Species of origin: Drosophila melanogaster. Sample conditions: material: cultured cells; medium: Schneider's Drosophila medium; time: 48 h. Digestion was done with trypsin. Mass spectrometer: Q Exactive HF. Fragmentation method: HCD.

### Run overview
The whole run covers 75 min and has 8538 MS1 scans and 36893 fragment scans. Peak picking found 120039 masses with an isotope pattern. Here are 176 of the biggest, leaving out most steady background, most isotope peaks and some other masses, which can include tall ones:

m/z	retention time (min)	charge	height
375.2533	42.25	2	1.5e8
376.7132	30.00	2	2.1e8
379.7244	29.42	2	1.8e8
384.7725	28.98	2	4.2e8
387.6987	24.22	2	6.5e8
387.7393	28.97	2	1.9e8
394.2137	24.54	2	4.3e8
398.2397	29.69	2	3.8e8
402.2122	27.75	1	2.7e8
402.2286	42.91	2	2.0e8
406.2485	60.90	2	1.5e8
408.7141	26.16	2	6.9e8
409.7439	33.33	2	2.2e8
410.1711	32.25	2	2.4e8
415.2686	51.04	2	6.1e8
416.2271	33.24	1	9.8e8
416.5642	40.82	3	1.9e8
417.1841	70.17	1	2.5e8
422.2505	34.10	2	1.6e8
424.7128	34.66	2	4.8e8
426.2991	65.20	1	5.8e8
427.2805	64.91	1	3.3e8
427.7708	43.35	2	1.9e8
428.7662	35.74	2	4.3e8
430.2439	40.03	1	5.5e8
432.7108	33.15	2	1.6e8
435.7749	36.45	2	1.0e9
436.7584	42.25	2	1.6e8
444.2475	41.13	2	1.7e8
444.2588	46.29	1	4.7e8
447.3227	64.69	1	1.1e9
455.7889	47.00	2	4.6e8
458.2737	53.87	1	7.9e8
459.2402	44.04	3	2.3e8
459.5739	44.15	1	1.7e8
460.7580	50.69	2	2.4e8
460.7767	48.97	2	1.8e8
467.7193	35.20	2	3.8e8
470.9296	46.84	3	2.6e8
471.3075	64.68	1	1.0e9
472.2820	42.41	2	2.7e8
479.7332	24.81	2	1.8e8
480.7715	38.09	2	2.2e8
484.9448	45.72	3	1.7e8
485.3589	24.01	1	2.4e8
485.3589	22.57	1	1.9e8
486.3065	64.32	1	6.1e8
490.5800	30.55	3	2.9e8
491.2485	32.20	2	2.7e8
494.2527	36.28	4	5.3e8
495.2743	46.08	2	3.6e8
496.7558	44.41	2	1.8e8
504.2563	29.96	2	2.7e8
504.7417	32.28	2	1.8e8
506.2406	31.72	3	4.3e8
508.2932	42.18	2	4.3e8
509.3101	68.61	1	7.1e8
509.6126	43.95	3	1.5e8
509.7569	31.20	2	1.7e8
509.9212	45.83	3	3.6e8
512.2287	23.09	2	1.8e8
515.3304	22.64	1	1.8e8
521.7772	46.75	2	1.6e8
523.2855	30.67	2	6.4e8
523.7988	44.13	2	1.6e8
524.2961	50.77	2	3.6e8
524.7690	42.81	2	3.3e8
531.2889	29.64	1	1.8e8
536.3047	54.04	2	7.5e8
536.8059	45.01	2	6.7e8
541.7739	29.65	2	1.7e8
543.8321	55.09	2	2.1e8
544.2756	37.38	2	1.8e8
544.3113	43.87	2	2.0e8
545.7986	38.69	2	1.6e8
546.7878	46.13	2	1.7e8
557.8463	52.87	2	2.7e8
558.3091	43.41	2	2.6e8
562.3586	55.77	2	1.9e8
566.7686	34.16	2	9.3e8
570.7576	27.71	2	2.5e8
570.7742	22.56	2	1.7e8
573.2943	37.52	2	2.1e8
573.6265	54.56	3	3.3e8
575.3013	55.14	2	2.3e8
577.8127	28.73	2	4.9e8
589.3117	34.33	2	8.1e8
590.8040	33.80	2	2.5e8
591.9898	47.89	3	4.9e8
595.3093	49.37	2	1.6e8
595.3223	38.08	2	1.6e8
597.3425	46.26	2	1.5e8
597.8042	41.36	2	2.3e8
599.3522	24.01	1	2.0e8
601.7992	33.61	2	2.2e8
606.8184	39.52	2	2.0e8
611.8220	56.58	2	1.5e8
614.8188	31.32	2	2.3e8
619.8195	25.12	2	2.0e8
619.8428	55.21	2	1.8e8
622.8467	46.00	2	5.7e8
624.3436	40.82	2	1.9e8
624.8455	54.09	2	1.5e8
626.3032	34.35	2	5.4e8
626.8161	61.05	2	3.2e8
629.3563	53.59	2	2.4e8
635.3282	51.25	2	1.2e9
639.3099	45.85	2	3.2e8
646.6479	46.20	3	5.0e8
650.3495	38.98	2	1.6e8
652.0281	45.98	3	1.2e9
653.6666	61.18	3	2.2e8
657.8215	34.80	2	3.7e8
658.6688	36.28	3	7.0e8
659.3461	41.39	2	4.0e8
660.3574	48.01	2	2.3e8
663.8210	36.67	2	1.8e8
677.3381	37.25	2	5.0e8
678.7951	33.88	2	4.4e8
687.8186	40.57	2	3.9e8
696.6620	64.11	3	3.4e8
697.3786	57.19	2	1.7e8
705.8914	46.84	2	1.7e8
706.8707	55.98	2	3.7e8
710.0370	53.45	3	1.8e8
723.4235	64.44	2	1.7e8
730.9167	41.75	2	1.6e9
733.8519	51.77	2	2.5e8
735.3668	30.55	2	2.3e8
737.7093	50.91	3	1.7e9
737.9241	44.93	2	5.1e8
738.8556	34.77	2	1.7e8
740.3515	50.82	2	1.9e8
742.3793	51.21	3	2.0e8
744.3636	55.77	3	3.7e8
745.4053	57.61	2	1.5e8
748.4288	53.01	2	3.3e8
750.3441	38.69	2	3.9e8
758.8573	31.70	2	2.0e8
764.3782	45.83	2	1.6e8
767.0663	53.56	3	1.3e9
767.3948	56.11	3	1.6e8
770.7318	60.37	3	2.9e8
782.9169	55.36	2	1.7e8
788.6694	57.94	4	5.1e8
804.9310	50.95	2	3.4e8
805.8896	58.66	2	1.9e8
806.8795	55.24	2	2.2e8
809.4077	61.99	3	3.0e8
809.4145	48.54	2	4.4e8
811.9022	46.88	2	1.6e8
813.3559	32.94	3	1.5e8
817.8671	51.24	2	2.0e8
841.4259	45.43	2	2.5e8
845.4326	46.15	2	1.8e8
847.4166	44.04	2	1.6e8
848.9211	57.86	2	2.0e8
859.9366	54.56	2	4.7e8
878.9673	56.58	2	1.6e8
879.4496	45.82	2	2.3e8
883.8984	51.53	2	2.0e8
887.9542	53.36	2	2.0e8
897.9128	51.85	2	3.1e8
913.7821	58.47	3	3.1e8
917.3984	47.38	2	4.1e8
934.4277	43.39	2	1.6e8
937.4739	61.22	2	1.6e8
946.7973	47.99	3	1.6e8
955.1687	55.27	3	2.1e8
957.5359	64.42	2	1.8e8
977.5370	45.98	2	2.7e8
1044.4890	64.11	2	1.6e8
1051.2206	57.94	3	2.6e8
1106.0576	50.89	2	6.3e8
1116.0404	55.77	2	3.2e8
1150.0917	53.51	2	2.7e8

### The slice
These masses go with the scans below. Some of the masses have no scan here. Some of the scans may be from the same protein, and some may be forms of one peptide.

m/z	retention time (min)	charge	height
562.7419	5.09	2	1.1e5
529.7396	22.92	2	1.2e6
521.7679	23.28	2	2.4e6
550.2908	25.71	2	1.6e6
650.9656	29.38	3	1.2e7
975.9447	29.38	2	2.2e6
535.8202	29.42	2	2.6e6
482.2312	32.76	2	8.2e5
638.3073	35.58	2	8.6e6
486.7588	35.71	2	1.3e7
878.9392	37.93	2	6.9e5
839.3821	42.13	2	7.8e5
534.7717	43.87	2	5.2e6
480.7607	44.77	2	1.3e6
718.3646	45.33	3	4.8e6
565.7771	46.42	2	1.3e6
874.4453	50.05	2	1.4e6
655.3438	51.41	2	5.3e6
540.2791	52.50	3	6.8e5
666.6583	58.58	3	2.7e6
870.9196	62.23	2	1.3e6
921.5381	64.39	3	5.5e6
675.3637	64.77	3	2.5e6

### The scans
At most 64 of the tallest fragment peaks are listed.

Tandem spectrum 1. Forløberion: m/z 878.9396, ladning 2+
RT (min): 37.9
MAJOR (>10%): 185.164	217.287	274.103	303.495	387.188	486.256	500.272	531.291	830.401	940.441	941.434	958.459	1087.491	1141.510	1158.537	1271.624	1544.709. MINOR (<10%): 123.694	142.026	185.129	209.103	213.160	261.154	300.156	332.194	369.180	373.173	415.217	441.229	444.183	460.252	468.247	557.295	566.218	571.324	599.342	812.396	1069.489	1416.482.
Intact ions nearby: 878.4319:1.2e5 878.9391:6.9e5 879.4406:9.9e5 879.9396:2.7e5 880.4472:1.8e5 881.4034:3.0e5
Possible identities:
- LVSDALAEQPSDAGAANK [0.99]
Protein: Zinc-finger protein at 72D, isoform B (Zn72D, Q86BI3)
Fragment ions: 185.129 (internal AL) | 185.164 (a2+) | 213.160 (b2+) | 261.154 (y2+) | 274.103 (internal SDA) | 300.156 (internal DAL) | 332.194 (y3+) | 373.173 (internal VSDA) | 387.188 (internal SDAL) | 415.217 (b4+) | 460.252 (y5+) | 468.247 (b5-H2O+) | 486.256 (b5+) | 531.291 (y6+) | 599.342 (b6+) | 812.396 (y9-H2O+) | 830.401 (y9+) | 940.441 (y10-H2O+) | 941.434 (y10-NH3+) | 958.459 (y10+) | 1069.489 (y11-H2O+) | 1087.491 (y11+) | 1141.510 (y12-NH3+) | 1158.537 (y12+) | 1271.624 (y13+) | 1544.709 (y16+)

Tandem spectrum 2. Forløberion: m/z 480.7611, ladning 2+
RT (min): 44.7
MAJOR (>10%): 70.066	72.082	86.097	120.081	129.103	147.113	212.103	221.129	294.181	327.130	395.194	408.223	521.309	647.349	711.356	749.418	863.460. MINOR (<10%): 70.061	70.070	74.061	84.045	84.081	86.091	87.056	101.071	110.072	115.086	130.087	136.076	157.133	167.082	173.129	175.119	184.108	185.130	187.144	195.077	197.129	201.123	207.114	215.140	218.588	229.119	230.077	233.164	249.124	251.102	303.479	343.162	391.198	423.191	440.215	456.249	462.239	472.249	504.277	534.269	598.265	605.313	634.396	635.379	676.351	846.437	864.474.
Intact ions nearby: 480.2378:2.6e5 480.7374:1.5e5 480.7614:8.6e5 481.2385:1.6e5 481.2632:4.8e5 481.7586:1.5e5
Possible identities:
- PNDLLNFK [0.99]
Protein: Nedd8-conjugating enzyme UbcE2M (UbcE2M, Q9VSF3)
Fragment ions: 70.066 (imm P) | 84.081 (imm K-NH3) | 86.097 (imm L/I) | 87.056 (imm N) | 120.081 (imm F) | 129.103 (y1-H2O+) | 130.087 (y1-NH3+) | 147.113 (y1+) | 184.108 (a2+) | 195.077 (b2-NH3+) | 201.123 (internal DL-CO) | 212.103 (b2+) | 229.119 (internal DL) | 230.077 (internal ND) | 294.181 (y2+) | 327.130 (b3+) | 343.162 (internal NDL) | 391.198 (y3-NH3+) | 408.223 (y3+) | 423.191 (b4-NH3+) | 440.215 (b4+) | 456.249 (internal NDLL) | 472.249 (precursor-NH3++) | 504.277 (y4-NH3+) | 521.309 (y4+) | 634.396 (y5+) | 749.418 (y6+) | 846.437 (y7-NH3+) | 863.460 (y7+)

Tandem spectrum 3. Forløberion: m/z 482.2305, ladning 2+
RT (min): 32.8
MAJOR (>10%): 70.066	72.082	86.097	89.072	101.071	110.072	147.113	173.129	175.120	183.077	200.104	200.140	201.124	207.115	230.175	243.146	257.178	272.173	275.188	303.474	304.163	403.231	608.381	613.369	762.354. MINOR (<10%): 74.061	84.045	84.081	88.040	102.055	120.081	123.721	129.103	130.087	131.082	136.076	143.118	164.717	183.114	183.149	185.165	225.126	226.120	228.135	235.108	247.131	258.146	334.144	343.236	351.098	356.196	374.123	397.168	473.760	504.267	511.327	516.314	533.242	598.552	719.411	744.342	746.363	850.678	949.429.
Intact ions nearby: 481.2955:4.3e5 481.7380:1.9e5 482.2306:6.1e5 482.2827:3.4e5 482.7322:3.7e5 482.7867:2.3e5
Possible identities: unknown

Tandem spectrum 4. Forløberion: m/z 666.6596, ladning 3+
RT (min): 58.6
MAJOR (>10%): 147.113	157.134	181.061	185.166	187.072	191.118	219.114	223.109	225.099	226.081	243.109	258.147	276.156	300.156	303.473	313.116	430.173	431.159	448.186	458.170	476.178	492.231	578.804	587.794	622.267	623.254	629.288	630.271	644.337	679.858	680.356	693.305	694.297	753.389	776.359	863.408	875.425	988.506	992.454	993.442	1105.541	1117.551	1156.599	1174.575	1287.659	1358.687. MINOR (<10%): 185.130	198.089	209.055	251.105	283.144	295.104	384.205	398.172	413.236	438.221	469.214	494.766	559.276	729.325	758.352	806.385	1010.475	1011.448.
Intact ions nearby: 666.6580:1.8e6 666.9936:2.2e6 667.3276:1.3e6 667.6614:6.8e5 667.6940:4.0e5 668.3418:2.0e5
Possible identities:
- QNSYFALGEIVFHSEEK [0.99]
Protein: FI03275p (CG32164-RA, B5RIL6)
Fragment ions: 147.113 (y1+) | 157.134 (internal AL-CO) | 185.130 (internal AL) | 187.072 (internal GE) | 191.118 (internal FA-CO) | 219.114 (internal FA) | 223.109 (internal SY-CO) | 225.099 (b2-H2O+) | 226.081 (b2-NH3+) | 243.109 (b2+) | 251.105 (internal SY) | 258.147 (y2-H2O+) | 276.156 (y2+) | 300.156 (internal LGE) | 313.116 (b3-NH3+) | 384.205 (internal VFH) | 398.172 (internal SYF) | 438.221 (y7++) | 476.178 (b4-NH3+) | 492.231 (y4+) | 494.766 (y8++) | 559.276 (y9++) | 587.794 (y10++) | 622.267 (b5-H2O+) | 623.254 (b5-NH3+) | 629.288 (y5+) | 644.337 (y11++) | 679.858 (y12++) | 680.356 (y12++ 13C) | 693.305 (b6-H2O+) | 694.297 (b6-NH3+) | 753.389 (y13++) | 758.352 (y6-H2O+) | 776.359 (y6+) | 806.385 (b7-H2O+) | 863.408 (b8-H2O+) | 875.425 (y7+) | 988.506 (y8+) | 992.454 (b9-H2O+) | 993.442 (b9-NH3+) | 1010.475 (b9+) | 1105.541 (b10-H2O+) | 1117.551 (y9+) | 1174.575 (y10+) | 1287.659 (y11+) | 1358.687 (y12+)

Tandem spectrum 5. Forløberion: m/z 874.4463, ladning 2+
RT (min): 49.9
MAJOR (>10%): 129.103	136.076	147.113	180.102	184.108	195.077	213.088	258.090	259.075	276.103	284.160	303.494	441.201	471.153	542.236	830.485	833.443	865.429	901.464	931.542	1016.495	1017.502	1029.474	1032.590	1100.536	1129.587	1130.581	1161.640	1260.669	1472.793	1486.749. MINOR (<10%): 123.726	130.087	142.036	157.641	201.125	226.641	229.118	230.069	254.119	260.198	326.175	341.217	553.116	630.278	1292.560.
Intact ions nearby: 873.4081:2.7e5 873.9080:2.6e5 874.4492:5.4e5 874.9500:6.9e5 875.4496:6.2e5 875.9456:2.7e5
Possible identities:
- QM[Oxidation]PDVETTESAVALIK [0.90]
Protein: FI03275p (CG32164-RA, B5RIL6)
Fragment ions: 129.103 (y1-H2O+) | 130.087 (y1-NH3+) | 147.113 (y1+) | 201.125 (internal VE-CO) | 213.088 (internal PD) | 229.118 (internal VE) | 258.090 (b2-H2O+) | 259.075 (b2-NH3+) | 260.198 (y2+) | 276.103 (b2+) | 441.201 (internal PDVE) | 471.153 (b4-NH3+) | 865.429 (precursor-H2O++) | 931.542 (y9+) | 1032.590 (y10+) | 1161.640 (y11+) | 1472.793 (y14+)

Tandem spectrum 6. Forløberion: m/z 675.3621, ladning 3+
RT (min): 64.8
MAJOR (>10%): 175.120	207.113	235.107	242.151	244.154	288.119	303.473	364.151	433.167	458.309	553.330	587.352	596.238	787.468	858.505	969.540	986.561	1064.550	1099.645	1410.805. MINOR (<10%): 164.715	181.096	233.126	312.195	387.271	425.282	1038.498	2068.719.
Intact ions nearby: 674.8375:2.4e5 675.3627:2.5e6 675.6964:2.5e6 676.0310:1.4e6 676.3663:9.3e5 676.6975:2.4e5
Possible identities:
- SFESYPTILQALSEAIVR [0.99]
Protein: FI03275p (CG32164-RA, B5RIL6)
Fragment ions: 175.120 (y1+) | 207.113 (a2+) | 235.107 (b2+) | 242.151 (internal LQ) | 288.119 (internal SEA) | 364.151 (b3+) | 387.271 (y3+) | 433.167 (b4-H2O+) | 458.309 (y4+) | 553.330 (internal PTILQ) | 587.352 (y5+) | 596.238 (b5-H2O+) | 787.468 (y7+) | 858.505 (y8+) | 969.540 (y9-NH3+) | 986.561 (y9+) | 1099.645 (y10+)

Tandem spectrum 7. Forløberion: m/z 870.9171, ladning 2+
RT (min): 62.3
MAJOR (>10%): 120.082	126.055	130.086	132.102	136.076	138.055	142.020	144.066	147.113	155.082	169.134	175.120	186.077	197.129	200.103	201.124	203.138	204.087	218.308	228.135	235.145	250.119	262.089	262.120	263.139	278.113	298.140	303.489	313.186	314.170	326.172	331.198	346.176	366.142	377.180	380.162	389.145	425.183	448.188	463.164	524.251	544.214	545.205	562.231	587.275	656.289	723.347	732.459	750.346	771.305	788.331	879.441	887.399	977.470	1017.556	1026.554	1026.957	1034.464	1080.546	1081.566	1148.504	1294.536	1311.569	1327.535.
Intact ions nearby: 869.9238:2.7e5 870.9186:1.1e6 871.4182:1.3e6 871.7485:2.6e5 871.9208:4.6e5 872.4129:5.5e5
Possible identities:
- VSNM[Oxidation]NPEVFNYVQAL [0.99]
Protein: FI03275p (CG32164-RA, B5RIL6)
Fragment ions: 120.082 (imm F) | 132.102 (y1+) | 136.076 (imm Y) | 203.138 (y2+) | 313.186 (y3-H2O+) | 314.170 (y3-NH3+) | 326.172 (internal PEV) | 331.198 (y3+) | 425.183 (internal FNY) | 448.188 (b4+) | 463.164 (internal SNM[Oxidation]N) | 524.251 (internal VFNY) | 544.214 (b5-H2O+) | 545.205 (b5-NH3+) | 562.231 (b5+) | 750.346 (internal PEVFNY) | 771.305 (b7-NH3+) | 788.331 (b7+) | 887.399 (b8+) | 1034.464 (b9+) | 1148.504 (b10+) | 1294.536 (b11-NH3+) | 1311.569 (b11+)

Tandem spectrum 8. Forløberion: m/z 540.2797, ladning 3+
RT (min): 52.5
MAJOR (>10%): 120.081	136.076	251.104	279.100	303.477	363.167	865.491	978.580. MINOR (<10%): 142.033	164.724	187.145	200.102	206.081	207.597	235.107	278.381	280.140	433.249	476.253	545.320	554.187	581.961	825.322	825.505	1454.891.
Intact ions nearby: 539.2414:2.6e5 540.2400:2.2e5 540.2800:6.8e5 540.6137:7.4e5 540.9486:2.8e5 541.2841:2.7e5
Possible identities:
- DYYAQLPTHLLER [0.90]
Protein: GH11113p (Galk, Q95U34)
Fragment ions: 136.076 (imm Y) | 200.102 (internal AQ) | 235.107 (internal YA) | 251.104 (a2+) | 279.100 (b2+) | 363.167 (internal YAQ) | 433.249 (y7++) | 476.253 (internal YAQL) | 865.491 (y7+) | 978.580 (y8+)

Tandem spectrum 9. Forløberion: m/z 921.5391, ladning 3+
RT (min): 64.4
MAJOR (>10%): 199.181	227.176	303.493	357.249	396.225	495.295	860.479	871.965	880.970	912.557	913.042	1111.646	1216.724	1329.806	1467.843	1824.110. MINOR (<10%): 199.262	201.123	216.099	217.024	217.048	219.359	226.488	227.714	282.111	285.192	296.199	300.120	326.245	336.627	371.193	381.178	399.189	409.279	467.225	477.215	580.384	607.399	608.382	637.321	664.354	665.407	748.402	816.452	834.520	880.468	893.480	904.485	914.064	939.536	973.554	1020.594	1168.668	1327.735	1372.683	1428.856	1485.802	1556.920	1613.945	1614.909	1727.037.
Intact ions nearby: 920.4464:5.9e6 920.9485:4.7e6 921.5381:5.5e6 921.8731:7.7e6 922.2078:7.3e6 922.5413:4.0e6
Possible identities:
- LIVTNPDSVPLGQVLPVWLNHLPLK [0.99]
Protein: FI03275p (CG32164-RA, B5RIL6)
Fragment ions: 199.181 (a2+) | 201.123 (internal VT) | 216.099 (internal TN) | 227.176 (b2+) | 282.111 (internal PDS-H2O) | 300.120 (internal PDS) | 326.245 (b3+) | 357.249 (y3+) | 396.225 (internal PLGQ) | 399.189 (internal PDSV) | 409.279 (b4-H2O+) | 495.295 (internal PLGQV) | 607.399 (y5+) | 608.382 (internal PLGQVL) | 665.407 (y11++) | 834.520 (y7+) | 912.557 (y16++) | 1020.594 (y8+) | 1111.646 (y20++) | 1168.668 (y21++) | 1216.724 (y10+) | 1329.806 (y11+) | 1428.856 (y12+) | 1556.920 (y13+) | 1613.945 (y14+) | 1727.037 (y15+) | 1824.110 (y16+)

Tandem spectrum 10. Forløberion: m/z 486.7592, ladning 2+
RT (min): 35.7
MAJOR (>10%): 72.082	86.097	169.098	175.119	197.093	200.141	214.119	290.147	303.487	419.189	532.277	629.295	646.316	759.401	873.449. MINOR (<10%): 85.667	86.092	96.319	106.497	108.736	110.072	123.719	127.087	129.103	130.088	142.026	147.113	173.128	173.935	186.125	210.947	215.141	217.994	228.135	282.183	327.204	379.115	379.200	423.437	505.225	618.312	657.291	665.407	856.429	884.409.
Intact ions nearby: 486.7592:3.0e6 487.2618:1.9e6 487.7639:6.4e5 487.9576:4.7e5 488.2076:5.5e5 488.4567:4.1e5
Possible identities:
- VNINLEDR [0.99]
Protein: Copper transport protein ATOX1 (Atox1, M9PD88)
Fragment ions: 72.082 (imm V) | 86.097 (imm L/I) | 175.119 (y1+) | 186.125 (a2+) | 197.093 (b2-NH3+) | 200.141 (internal NI-CO) | 214.119 (b2+) | 228.135 (internal NI) | 290.147 (y2+) | 327.204 (b3+) | 419.189 (y3+) | 532.277 (y4+) | 629.295 (y5-NH3+) | 646.316 (y5+) | 759.401 (y6+) | 856.429 (y7-NH3+) | 873.449 (y7+)

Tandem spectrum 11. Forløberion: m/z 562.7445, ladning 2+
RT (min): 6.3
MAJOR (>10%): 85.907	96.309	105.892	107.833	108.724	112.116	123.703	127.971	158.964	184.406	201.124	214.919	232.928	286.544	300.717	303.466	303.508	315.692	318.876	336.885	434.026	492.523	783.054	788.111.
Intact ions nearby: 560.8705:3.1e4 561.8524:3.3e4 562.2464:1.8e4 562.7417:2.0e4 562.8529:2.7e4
Possible identities: not identified

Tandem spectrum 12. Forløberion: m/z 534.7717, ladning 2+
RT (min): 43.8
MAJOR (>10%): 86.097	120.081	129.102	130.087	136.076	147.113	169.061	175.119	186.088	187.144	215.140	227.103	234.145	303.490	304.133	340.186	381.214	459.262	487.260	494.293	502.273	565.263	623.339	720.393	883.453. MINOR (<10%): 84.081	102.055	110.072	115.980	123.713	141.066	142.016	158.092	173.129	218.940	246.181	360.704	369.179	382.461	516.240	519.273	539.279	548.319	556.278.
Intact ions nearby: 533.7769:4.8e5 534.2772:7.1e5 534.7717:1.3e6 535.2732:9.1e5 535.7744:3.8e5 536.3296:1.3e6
Possible identities:
- ANYPELFSK [0.99]
Protein: FI03275p (CG32164-RA, B5RIL6)
Fragment ions: 84.081 (imm K-NH3) | 86.097 (imm L/I) | 102.055 (imm E) | 120.081 (imm F) | 129.102 (y1-H2O+) | 130.087 (y1-NH3+) | 136.076 (imm Y) | 147.113 (y1+) | 158.092 (a2+) | 169.061 (b2-NH3+) | 186.088 (b2+) | 227.103 (internal PE) | 234.145 (y2+) | 340.186 (internal PEL) | 360.704 (y6++) | 381.214 (y3+) | 494.293 (y4+) | 623.339 (y5+) | 720.393 (y6+) | 883.453 (y7+)

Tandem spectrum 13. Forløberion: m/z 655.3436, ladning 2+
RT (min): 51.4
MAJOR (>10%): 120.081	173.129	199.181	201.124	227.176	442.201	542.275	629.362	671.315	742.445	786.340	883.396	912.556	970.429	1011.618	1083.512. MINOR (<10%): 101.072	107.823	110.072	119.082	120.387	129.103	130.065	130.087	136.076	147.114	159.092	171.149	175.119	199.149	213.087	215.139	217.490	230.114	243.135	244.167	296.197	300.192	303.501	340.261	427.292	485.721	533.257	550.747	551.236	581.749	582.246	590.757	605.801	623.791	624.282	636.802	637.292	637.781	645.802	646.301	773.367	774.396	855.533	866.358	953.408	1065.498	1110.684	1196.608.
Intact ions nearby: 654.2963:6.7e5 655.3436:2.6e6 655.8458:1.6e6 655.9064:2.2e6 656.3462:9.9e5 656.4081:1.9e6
Possible identities:
- LIISPDEGFYR [0.99]
Protein: Nedd8-conjugating enzyme UbcE2M (UbcE2M, Q9VSF3)
Fragment ions: 120.081 (imm F) | 136.076 (imm Y) | 175.119 (y1+) | 199.181 (a2+) | 213.087 (internal PD) | 227.176 (b2+) | 340.261 (b3+) | 427.292 (b4+) | 442.201 (y7++) | 485.721 (y8++) | 533.257 (y9-H2O++) | 542.275 (y4+) | 671.315 (y5+) | 786.340 (y6+) | 883.396 (y7+) | 953.408 (y8-NH3+) | 970.429 (y8+) | 1065.498 (y9-H2O+) | 1083.512 (y9+) | 1196.608 (y10+)
Likely co-fragmented peptide: TVVVGLIGPNITK [z=2] - 147.114 (y1+) | 201.124 (b2+) | 300.192 (b3+) | 629.362 (y6+) | 742.445 (y7+) | 855.533 (y8+) | 912.556 (y9+) | 1011.618 (y10+) | 1110.684 (y11+)

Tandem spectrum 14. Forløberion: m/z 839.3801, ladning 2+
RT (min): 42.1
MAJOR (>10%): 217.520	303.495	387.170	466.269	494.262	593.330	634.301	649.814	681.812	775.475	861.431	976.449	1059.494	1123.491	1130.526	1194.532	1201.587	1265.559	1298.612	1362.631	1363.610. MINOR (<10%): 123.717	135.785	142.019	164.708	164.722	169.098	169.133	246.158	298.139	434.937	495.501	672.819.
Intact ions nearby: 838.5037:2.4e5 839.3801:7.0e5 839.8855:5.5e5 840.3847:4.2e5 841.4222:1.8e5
Possible identities:
- ESVPAAM[+15.9949]DNIC[+58.0055]GAVAR [0.90]
Protein: FI03275p (CG32164-RA, B5RIL6)
Fragment ions: 169.098 (internal PA) | 246.158 (y2+) | 298.139 (b3-H2O+) | 387.170 (internal PAAM[+15.9949]) | 634.301 (y6+) | 649.814 (y13-CH4SO++) | 681.812 (y13++) | 861.431 (y8+) | 976.449 (y9+) | 1059.494 (y10-CH4SO+) | 1123.491 (y10+) | 1130.526 (y11-CH4SO+) | 1194.532 (y11+) | 1265.559 (y12+) | 1362.631 (y13+)

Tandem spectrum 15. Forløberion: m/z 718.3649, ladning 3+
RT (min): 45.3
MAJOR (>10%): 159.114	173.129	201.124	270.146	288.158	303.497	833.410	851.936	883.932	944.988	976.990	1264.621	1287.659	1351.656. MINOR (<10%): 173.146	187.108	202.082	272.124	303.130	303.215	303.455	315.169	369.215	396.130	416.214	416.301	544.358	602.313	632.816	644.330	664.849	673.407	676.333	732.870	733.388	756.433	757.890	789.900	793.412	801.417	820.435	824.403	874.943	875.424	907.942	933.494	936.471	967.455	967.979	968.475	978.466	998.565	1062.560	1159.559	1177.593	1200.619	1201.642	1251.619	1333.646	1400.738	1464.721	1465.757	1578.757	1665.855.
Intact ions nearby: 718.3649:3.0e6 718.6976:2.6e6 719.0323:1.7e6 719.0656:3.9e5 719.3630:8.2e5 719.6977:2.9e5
Possible identities:
- TVSVTSNLSSDELM[Oxidation]EQLRK [0.99]
Protein: Copper transport protein ATOX1 (Atox1, M9PD88)
Fragment ions: 159.114 (internal VS-CO) | 173.129 (a2+) | 187.108 (internal VS) | 201.124 (b2+) | 202.082 (internal SN) | 270.146 (b3-H2O+) | 288.158 (b3+) | 303.130 (internal TSN) | 303.215 (y2+) | 315.169 (internal SNL) | 369.215 (b4-H2O+) | 416.214 (internal TSNL) | 416.301 (y3+) | 544.358 (y4+) | 632.816 (y10++) | 644.330 (y11-CH4SO++) | 673.407 (y5+) | 676.333 (y11++) | 732.870 (y12++) | 789.900 (y13++) | 801.417 (y14-CH4SO++) | 820.435 (y6+) | 824.403 (y14-H2O++) | 833.410 (y14++) | 851.936 (y15-CH4SO++) | 874.943 (y15-H2O++) | 875.424 (y15-NH3++) | 883.932 (y15++) | 944.988 (y17-CH4SO++) | 967.979 (y17-H2O++) | 968.475 (y17-NH3++) | 976.990 (y17++) | 998.565 (y8-CH4SO+) | 1062.560 (y8+) | 1159.559 (y9-H2O+) | 1177.593 (y9+) | 1200.619 (y10-CH4SO+) | 1264.621 (y10+) | 1287.659 (y11-CH4SO+) | 1333.646 (b13+) | 1351.656 (y11+) | 1400.738 (y12-CH4SO+) | 1464.721 (y12+) | 1578.757 (y13+)

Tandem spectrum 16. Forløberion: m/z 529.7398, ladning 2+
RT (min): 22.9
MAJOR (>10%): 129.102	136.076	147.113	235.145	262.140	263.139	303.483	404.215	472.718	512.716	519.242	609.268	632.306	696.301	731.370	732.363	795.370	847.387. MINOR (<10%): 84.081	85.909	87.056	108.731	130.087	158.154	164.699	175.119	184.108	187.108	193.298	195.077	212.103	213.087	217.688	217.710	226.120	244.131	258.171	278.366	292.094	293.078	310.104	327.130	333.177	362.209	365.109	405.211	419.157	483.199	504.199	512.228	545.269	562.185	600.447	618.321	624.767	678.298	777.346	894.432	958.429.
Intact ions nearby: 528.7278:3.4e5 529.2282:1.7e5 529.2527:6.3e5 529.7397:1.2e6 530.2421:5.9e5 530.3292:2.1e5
Possible identities:
- NPDNVDAADK [0.99]
Protein: IP16506p (Csp-RC, C5WLN6)
Fragment ions: 84.081 (imm K-NH3) | 87.056 (a1+) | 129.102 (y1-H2O+) | 130.087 (y1-NH3+) | 147.113 (y1+) | 184.108 (a2+) | 195.077 (b2-NH3+) | 212.103 (b2+) | 244.131 (y2-H2O+) | 262.140 (y2+) | 310.104 (b3-NH3+) | 327.130 (b3+) | 333.177 (y3+) | 404.215 (y4+) | 472.718 (y9++) | 519.242 (y5+) | 847.387 (y8+)
Likely co-fragmented peptide: VYVSGM[Oxidation]SGNK [z=2] - 263.139 (b2+) | 362.209 (b3+) | 405.211 (y4+) | 609.268 (y6+) | 696.301 (y7+) | 795.370 (y8+) | 958.429 (y9+)

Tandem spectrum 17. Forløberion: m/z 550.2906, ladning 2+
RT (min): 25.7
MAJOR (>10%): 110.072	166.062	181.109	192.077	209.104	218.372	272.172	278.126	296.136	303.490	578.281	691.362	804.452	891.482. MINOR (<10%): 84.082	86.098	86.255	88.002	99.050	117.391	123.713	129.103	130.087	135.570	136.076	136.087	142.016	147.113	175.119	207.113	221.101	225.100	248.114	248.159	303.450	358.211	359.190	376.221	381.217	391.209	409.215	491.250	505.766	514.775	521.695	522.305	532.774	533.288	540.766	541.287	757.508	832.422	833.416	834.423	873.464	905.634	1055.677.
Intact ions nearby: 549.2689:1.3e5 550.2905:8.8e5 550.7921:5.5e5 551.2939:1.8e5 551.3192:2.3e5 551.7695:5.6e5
Possible identities:
- AHSILSDQTK [0.99]
Protein: IP16506p (Csp-RC, C5WLN6)
Fragment ions: 84.082 (imm K-NH3) | 86.098 (imm L/I) | 110.072 (imm H) | 129.103 (y1-H2O+) | 130.087 (y1-NH3+) | 147.113 (y1+) | 181.109 (a2+) | 209.104 (b2+) | 225.100 (internal HS) | 248.159 (y2+) | 278.126 (b3-H2O+) | 296.136 (b3+) | 358.211 (y3-H2O+) | 359.190 (y3-NH3+) | 376.221 (y3+) | 391.209 (b4-H2O+) | 409.215 (b4+) | 491.250 (y4+) | 505.766 (y9-H2O++) | 514.775 (y9++) | 522.305 (b5+) | 541.287 (precursor-H2O++) | 578.281 (y5+) | 691.362 (y6+) | 804.452 (y7+) | 834.423 (b8-H2O+) | 873.464 (y8-H2O+) | 891.482 (y8+)

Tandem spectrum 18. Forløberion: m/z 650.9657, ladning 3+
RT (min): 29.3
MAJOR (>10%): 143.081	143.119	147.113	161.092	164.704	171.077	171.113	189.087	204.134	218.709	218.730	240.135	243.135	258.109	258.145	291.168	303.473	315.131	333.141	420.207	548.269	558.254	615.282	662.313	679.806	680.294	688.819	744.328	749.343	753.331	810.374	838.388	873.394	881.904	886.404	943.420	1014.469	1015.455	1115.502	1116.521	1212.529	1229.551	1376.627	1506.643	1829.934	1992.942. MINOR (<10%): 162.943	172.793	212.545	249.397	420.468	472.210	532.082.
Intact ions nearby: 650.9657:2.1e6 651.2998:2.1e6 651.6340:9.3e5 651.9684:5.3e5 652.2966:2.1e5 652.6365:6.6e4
Possible identities:
- TSSGIEFNTAGHSNQESGK [0.99]
Protein: Voltage-dependent anion-selective channel (porin, Q94920)
Fragment ions: 143.119 (internal GI-CO) | 147.113 (y1+) | 161.092 (a2+) | 171.077 (b2-H2O+) | 171.113 (internal GI) | 189.087 (b2+) | 204.134 (y2+) | 240.135 (internal SGI-H2O) | 243.135 (internal IE) | 258.109 (b3-H2O+) | 258.145 (internal SGI) | 291.168 (y3+) | 315.131 (b4-H2O+) | 333.141 (b4+) | 420.207 (y4+) | 472.210 (y9++) | 548.269 (y5+) | 558.254 (y11++) | 615.282 (y12++) | 662.313 (y6+) | 679.806 (y13-H2O++) | 680.294 (y13-NH3++) | 688.819 (y13++) | 744.328 (y14-H2O++) | 749.343 (y7+) | 753.331 (y14++) | 838.388 (y16++) | 873.394 (y17-NH3++) | 881.904 (y17++) | 886.404 (y8+) | 943.420 (y9+) | 1014.469 (y10+) | 1115.502 (y11+) | 1212.529 (y12-NH3+) | 1229.551 (y12+) | 1376.627 (y13+)

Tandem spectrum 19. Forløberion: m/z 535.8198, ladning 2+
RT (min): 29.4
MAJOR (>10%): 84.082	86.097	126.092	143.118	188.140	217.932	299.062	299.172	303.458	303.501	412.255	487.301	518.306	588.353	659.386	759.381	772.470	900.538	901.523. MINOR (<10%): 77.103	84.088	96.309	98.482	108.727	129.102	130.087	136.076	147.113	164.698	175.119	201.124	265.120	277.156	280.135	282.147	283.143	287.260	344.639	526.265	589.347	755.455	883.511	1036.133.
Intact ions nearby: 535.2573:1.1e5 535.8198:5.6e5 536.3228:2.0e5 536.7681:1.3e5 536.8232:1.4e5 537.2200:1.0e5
Possible identities:
- VAQLNERIK [0.75]
Protein: IP12025p (Ugt303B1, Q9VCL4), if the peptide is right
Fragment ions: 84.082 (imm K-NH3) | 86.097 (imm L/I) | 129.102 (y1-H2O+) | 130.087 (y1-NH3+) | 143.118 (a2+) | 147.113 (y1+) | 282.147 (b3-NH3+) | 299.172 (b3+) | 412.255 (b4+) | 659.386 (y5+) | 772.470 (y6+)

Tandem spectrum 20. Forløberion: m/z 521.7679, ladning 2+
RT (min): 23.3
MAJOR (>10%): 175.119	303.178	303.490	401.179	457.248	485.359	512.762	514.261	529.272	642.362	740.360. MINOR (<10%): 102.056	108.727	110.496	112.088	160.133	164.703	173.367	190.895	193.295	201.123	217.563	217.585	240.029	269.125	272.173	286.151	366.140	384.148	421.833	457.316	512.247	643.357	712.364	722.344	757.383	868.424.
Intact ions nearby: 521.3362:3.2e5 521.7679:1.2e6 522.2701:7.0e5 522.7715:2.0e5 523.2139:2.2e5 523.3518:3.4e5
Possible identities:
- ERDLPEQR [0.99]
Protein: FI03275p (CG32164-RA, B5RIL6)
Fragment ions: 102.056 (a1+) | 112.088 (imm R-NH3) | 175.119 (y1+) | 269.125 (b2-NH3+) | 286.151 (b2+) | 303.178 (y2+) | 384.148 (b3-NH3+) | 401.179 (b3+) | 457.248 (y7++) | 512.247 (y4-NH3+) | 512.762 (precursor-H2O++) | 514.261 (b4+) | 529.272 (y4+) | 642.362 (y5+) | 712.364 (a6+) | 722.344 (b6-H2O+) | 740.360 (b6+) | 757.383 (y6+) | 868.424 (b7+)

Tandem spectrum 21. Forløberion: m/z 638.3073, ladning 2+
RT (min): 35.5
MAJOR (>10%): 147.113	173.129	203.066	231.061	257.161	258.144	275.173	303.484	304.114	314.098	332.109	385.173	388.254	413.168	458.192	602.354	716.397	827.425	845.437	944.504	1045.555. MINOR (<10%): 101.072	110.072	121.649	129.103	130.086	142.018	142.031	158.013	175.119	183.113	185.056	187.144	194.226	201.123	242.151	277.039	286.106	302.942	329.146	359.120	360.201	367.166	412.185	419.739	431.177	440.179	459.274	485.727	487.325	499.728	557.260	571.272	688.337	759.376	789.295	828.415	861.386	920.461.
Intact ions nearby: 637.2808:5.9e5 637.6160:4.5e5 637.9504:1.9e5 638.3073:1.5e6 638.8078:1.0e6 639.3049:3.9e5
Possible identities:
- DDTVENDVIQK [0.99]
Protein: FI03275p (CG32164-RA, B5RIL6)
Fragment ions: 101.072 (imm Q) | 129.103 (y1-H2O+) | 130.086 (y1-NH3+) | 147.113 (y1+) | 173.129 (internal TV-CO) | 183.113 (internal TV-H2O) | 201.123 (internal TV) | 203.066 (a2+) | 231.061 (b2+) | 242.151 (internal IQ) | 257.161 (y2-H2O+) | 258.144 (y2-NH3+) | 275.173 (y2+) | 304.114 (a3+) | 314.098 (b3-H2O+) | 329.146 (internal NDV) | 332.109 (b3+) | 359.120 (internal END) | 388.254 (y3+) | 413.168 (b4-H2O+) | 431.177 (b4+) | 458.192 (internal VEND) | 487.325 (y4+) | 602.354 (y5+) | 716.397 (y6+) | 789.295 (b7+) | 827.425 (y7-H2O+) | 828.415 (y7-NH3+) | 845.437 (y7+) | 944.504 (y8+) | 1045.555 (y9+)

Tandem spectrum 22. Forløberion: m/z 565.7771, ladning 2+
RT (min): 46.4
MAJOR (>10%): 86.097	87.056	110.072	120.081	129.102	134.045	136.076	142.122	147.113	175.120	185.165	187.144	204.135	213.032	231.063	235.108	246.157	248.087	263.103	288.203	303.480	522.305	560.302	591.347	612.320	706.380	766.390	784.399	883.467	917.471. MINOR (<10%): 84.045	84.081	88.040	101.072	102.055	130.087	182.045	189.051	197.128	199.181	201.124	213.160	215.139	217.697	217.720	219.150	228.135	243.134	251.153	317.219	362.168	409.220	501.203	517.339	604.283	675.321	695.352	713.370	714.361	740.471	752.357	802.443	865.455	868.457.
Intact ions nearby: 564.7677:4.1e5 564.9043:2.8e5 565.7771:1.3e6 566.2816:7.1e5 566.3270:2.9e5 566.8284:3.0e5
Possible identities:
- DFVLHTAVND [0.99]
Protein: Voltage-dependent anion-selective channel (porin, Q94920)
Fragment ions: 86.097 (imm L/I) | 87.056 (imm N) | 88.040 (a1+) | 110.072 (imm H) | 120.081 (imm F) | 134.045 (y1+) | 185.165 (internal VL-CO) | 213.160 (internal VL) | 231.063 (y2-NH3+) | 235.108 (a2+) | 248.087 (y2+) | 251.153 (internal LH) | 263.103 (b2+) | 362.168 (b3+) | 409.220 (internal HTAV) | 612.320 (b5+) | 695.352 (b6-H2O+) | 713.370 (b6+) | 752.357 (y7-NH3+) | 766.390 (b7-H2O+) | 784.399 (b7+) | 865.455 (b8-H2O+) | 868.457 (y8+) | 883.467 (b8+)

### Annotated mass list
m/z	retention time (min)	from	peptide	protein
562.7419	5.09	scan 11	unassigned	-
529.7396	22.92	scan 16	NPDNVDAADK	Csp-RC
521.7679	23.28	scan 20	ERDLPEQR	FI03275p (B5RIL6)
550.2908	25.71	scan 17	AHSILSDQTK	Csp-RC
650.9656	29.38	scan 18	TSSGIEFNTAGHSNQESGK	porin
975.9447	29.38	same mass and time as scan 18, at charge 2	TSSGIEFNTAGHSNQESGK	porin
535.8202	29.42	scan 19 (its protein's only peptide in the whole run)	VAQLNERIK (uncertain)	Ugt303B1, if the peptide is right (rests on one peptide)
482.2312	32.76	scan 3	unassigned	-
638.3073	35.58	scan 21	DDTVENDVIQK	FI03275p (B5RIL6)
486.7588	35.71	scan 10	VNINLEDR	Atox1
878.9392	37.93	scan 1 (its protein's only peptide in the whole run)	LVSDALAEQPSDAGAANK	Zn72D (rests on one peptide)
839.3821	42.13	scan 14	ESVPAAM[+15.9949]DNIC[+58.0055]GAVAR	FI03275p (B5RIL6)
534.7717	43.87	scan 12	ANYPELFSK	FI03275p (B5RIL6)
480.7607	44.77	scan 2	PNDLLNFK	UbcE2M
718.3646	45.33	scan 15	TVSVTSNLSSDELM[Oxidation]EQLRK	Atox1
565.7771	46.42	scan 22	DFVLHTAVND	porin
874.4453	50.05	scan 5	QM[Oxidation]PDVETTESAVALIK	FI03275p (B5RIL6)
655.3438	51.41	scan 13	LIISPDEGFYR	UbcE2M
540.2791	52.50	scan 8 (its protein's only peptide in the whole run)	DYYAQLPTHLLER	Galk (rests on one peptide)
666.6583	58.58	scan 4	QNSYFALGEIVFHSEEK	FI03275p (B5RIL6)
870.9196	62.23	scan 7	VSNM[Oxidation]NPEVFNYVQAL	FI03275p (B5RIL6)
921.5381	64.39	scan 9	LIVTNPDSVPLGQVLPVWLNHLPLK	FI03275p (B5RIL6)
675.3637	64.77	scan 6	SFESYPTILQALSEAIVR	FI03275p (B5RIL6)

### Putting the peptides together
- Scans 2 and 13: 2 peptides of Nedd8-conjugating enzyme UbcE2M (UbcE2M, Q9VSF3). These scans cover residues 51-69 of its 181 residues.
- Scans 4, 5, 6, 7, 9, 12, 14, 20 and 21: 9 peptides of FI03275p (CG32164-RA, B5RIL6). These scans cover residues 911-918, 960-1046, 1078-1093 and 1097-1120 of its 1120 residues.
- Scans 10 and 15: 2 peptides of Copper transport protein ATOX1 (Atox1, M9PD88). These scans cover residues 33-59 of its 89 residues.
- Scans 16 and 17: 2 peptides of IP16506p (Csp-RC, C5WLN6). These scans cover residues 49-58 and 65-74 of its 228 residues.
- Scans 18 and 22: 2 peptides of Voltage-dependent anion-selective channel (porin, Q94920). These scans cover residues 34-52 and 176-185 of its 282 residues.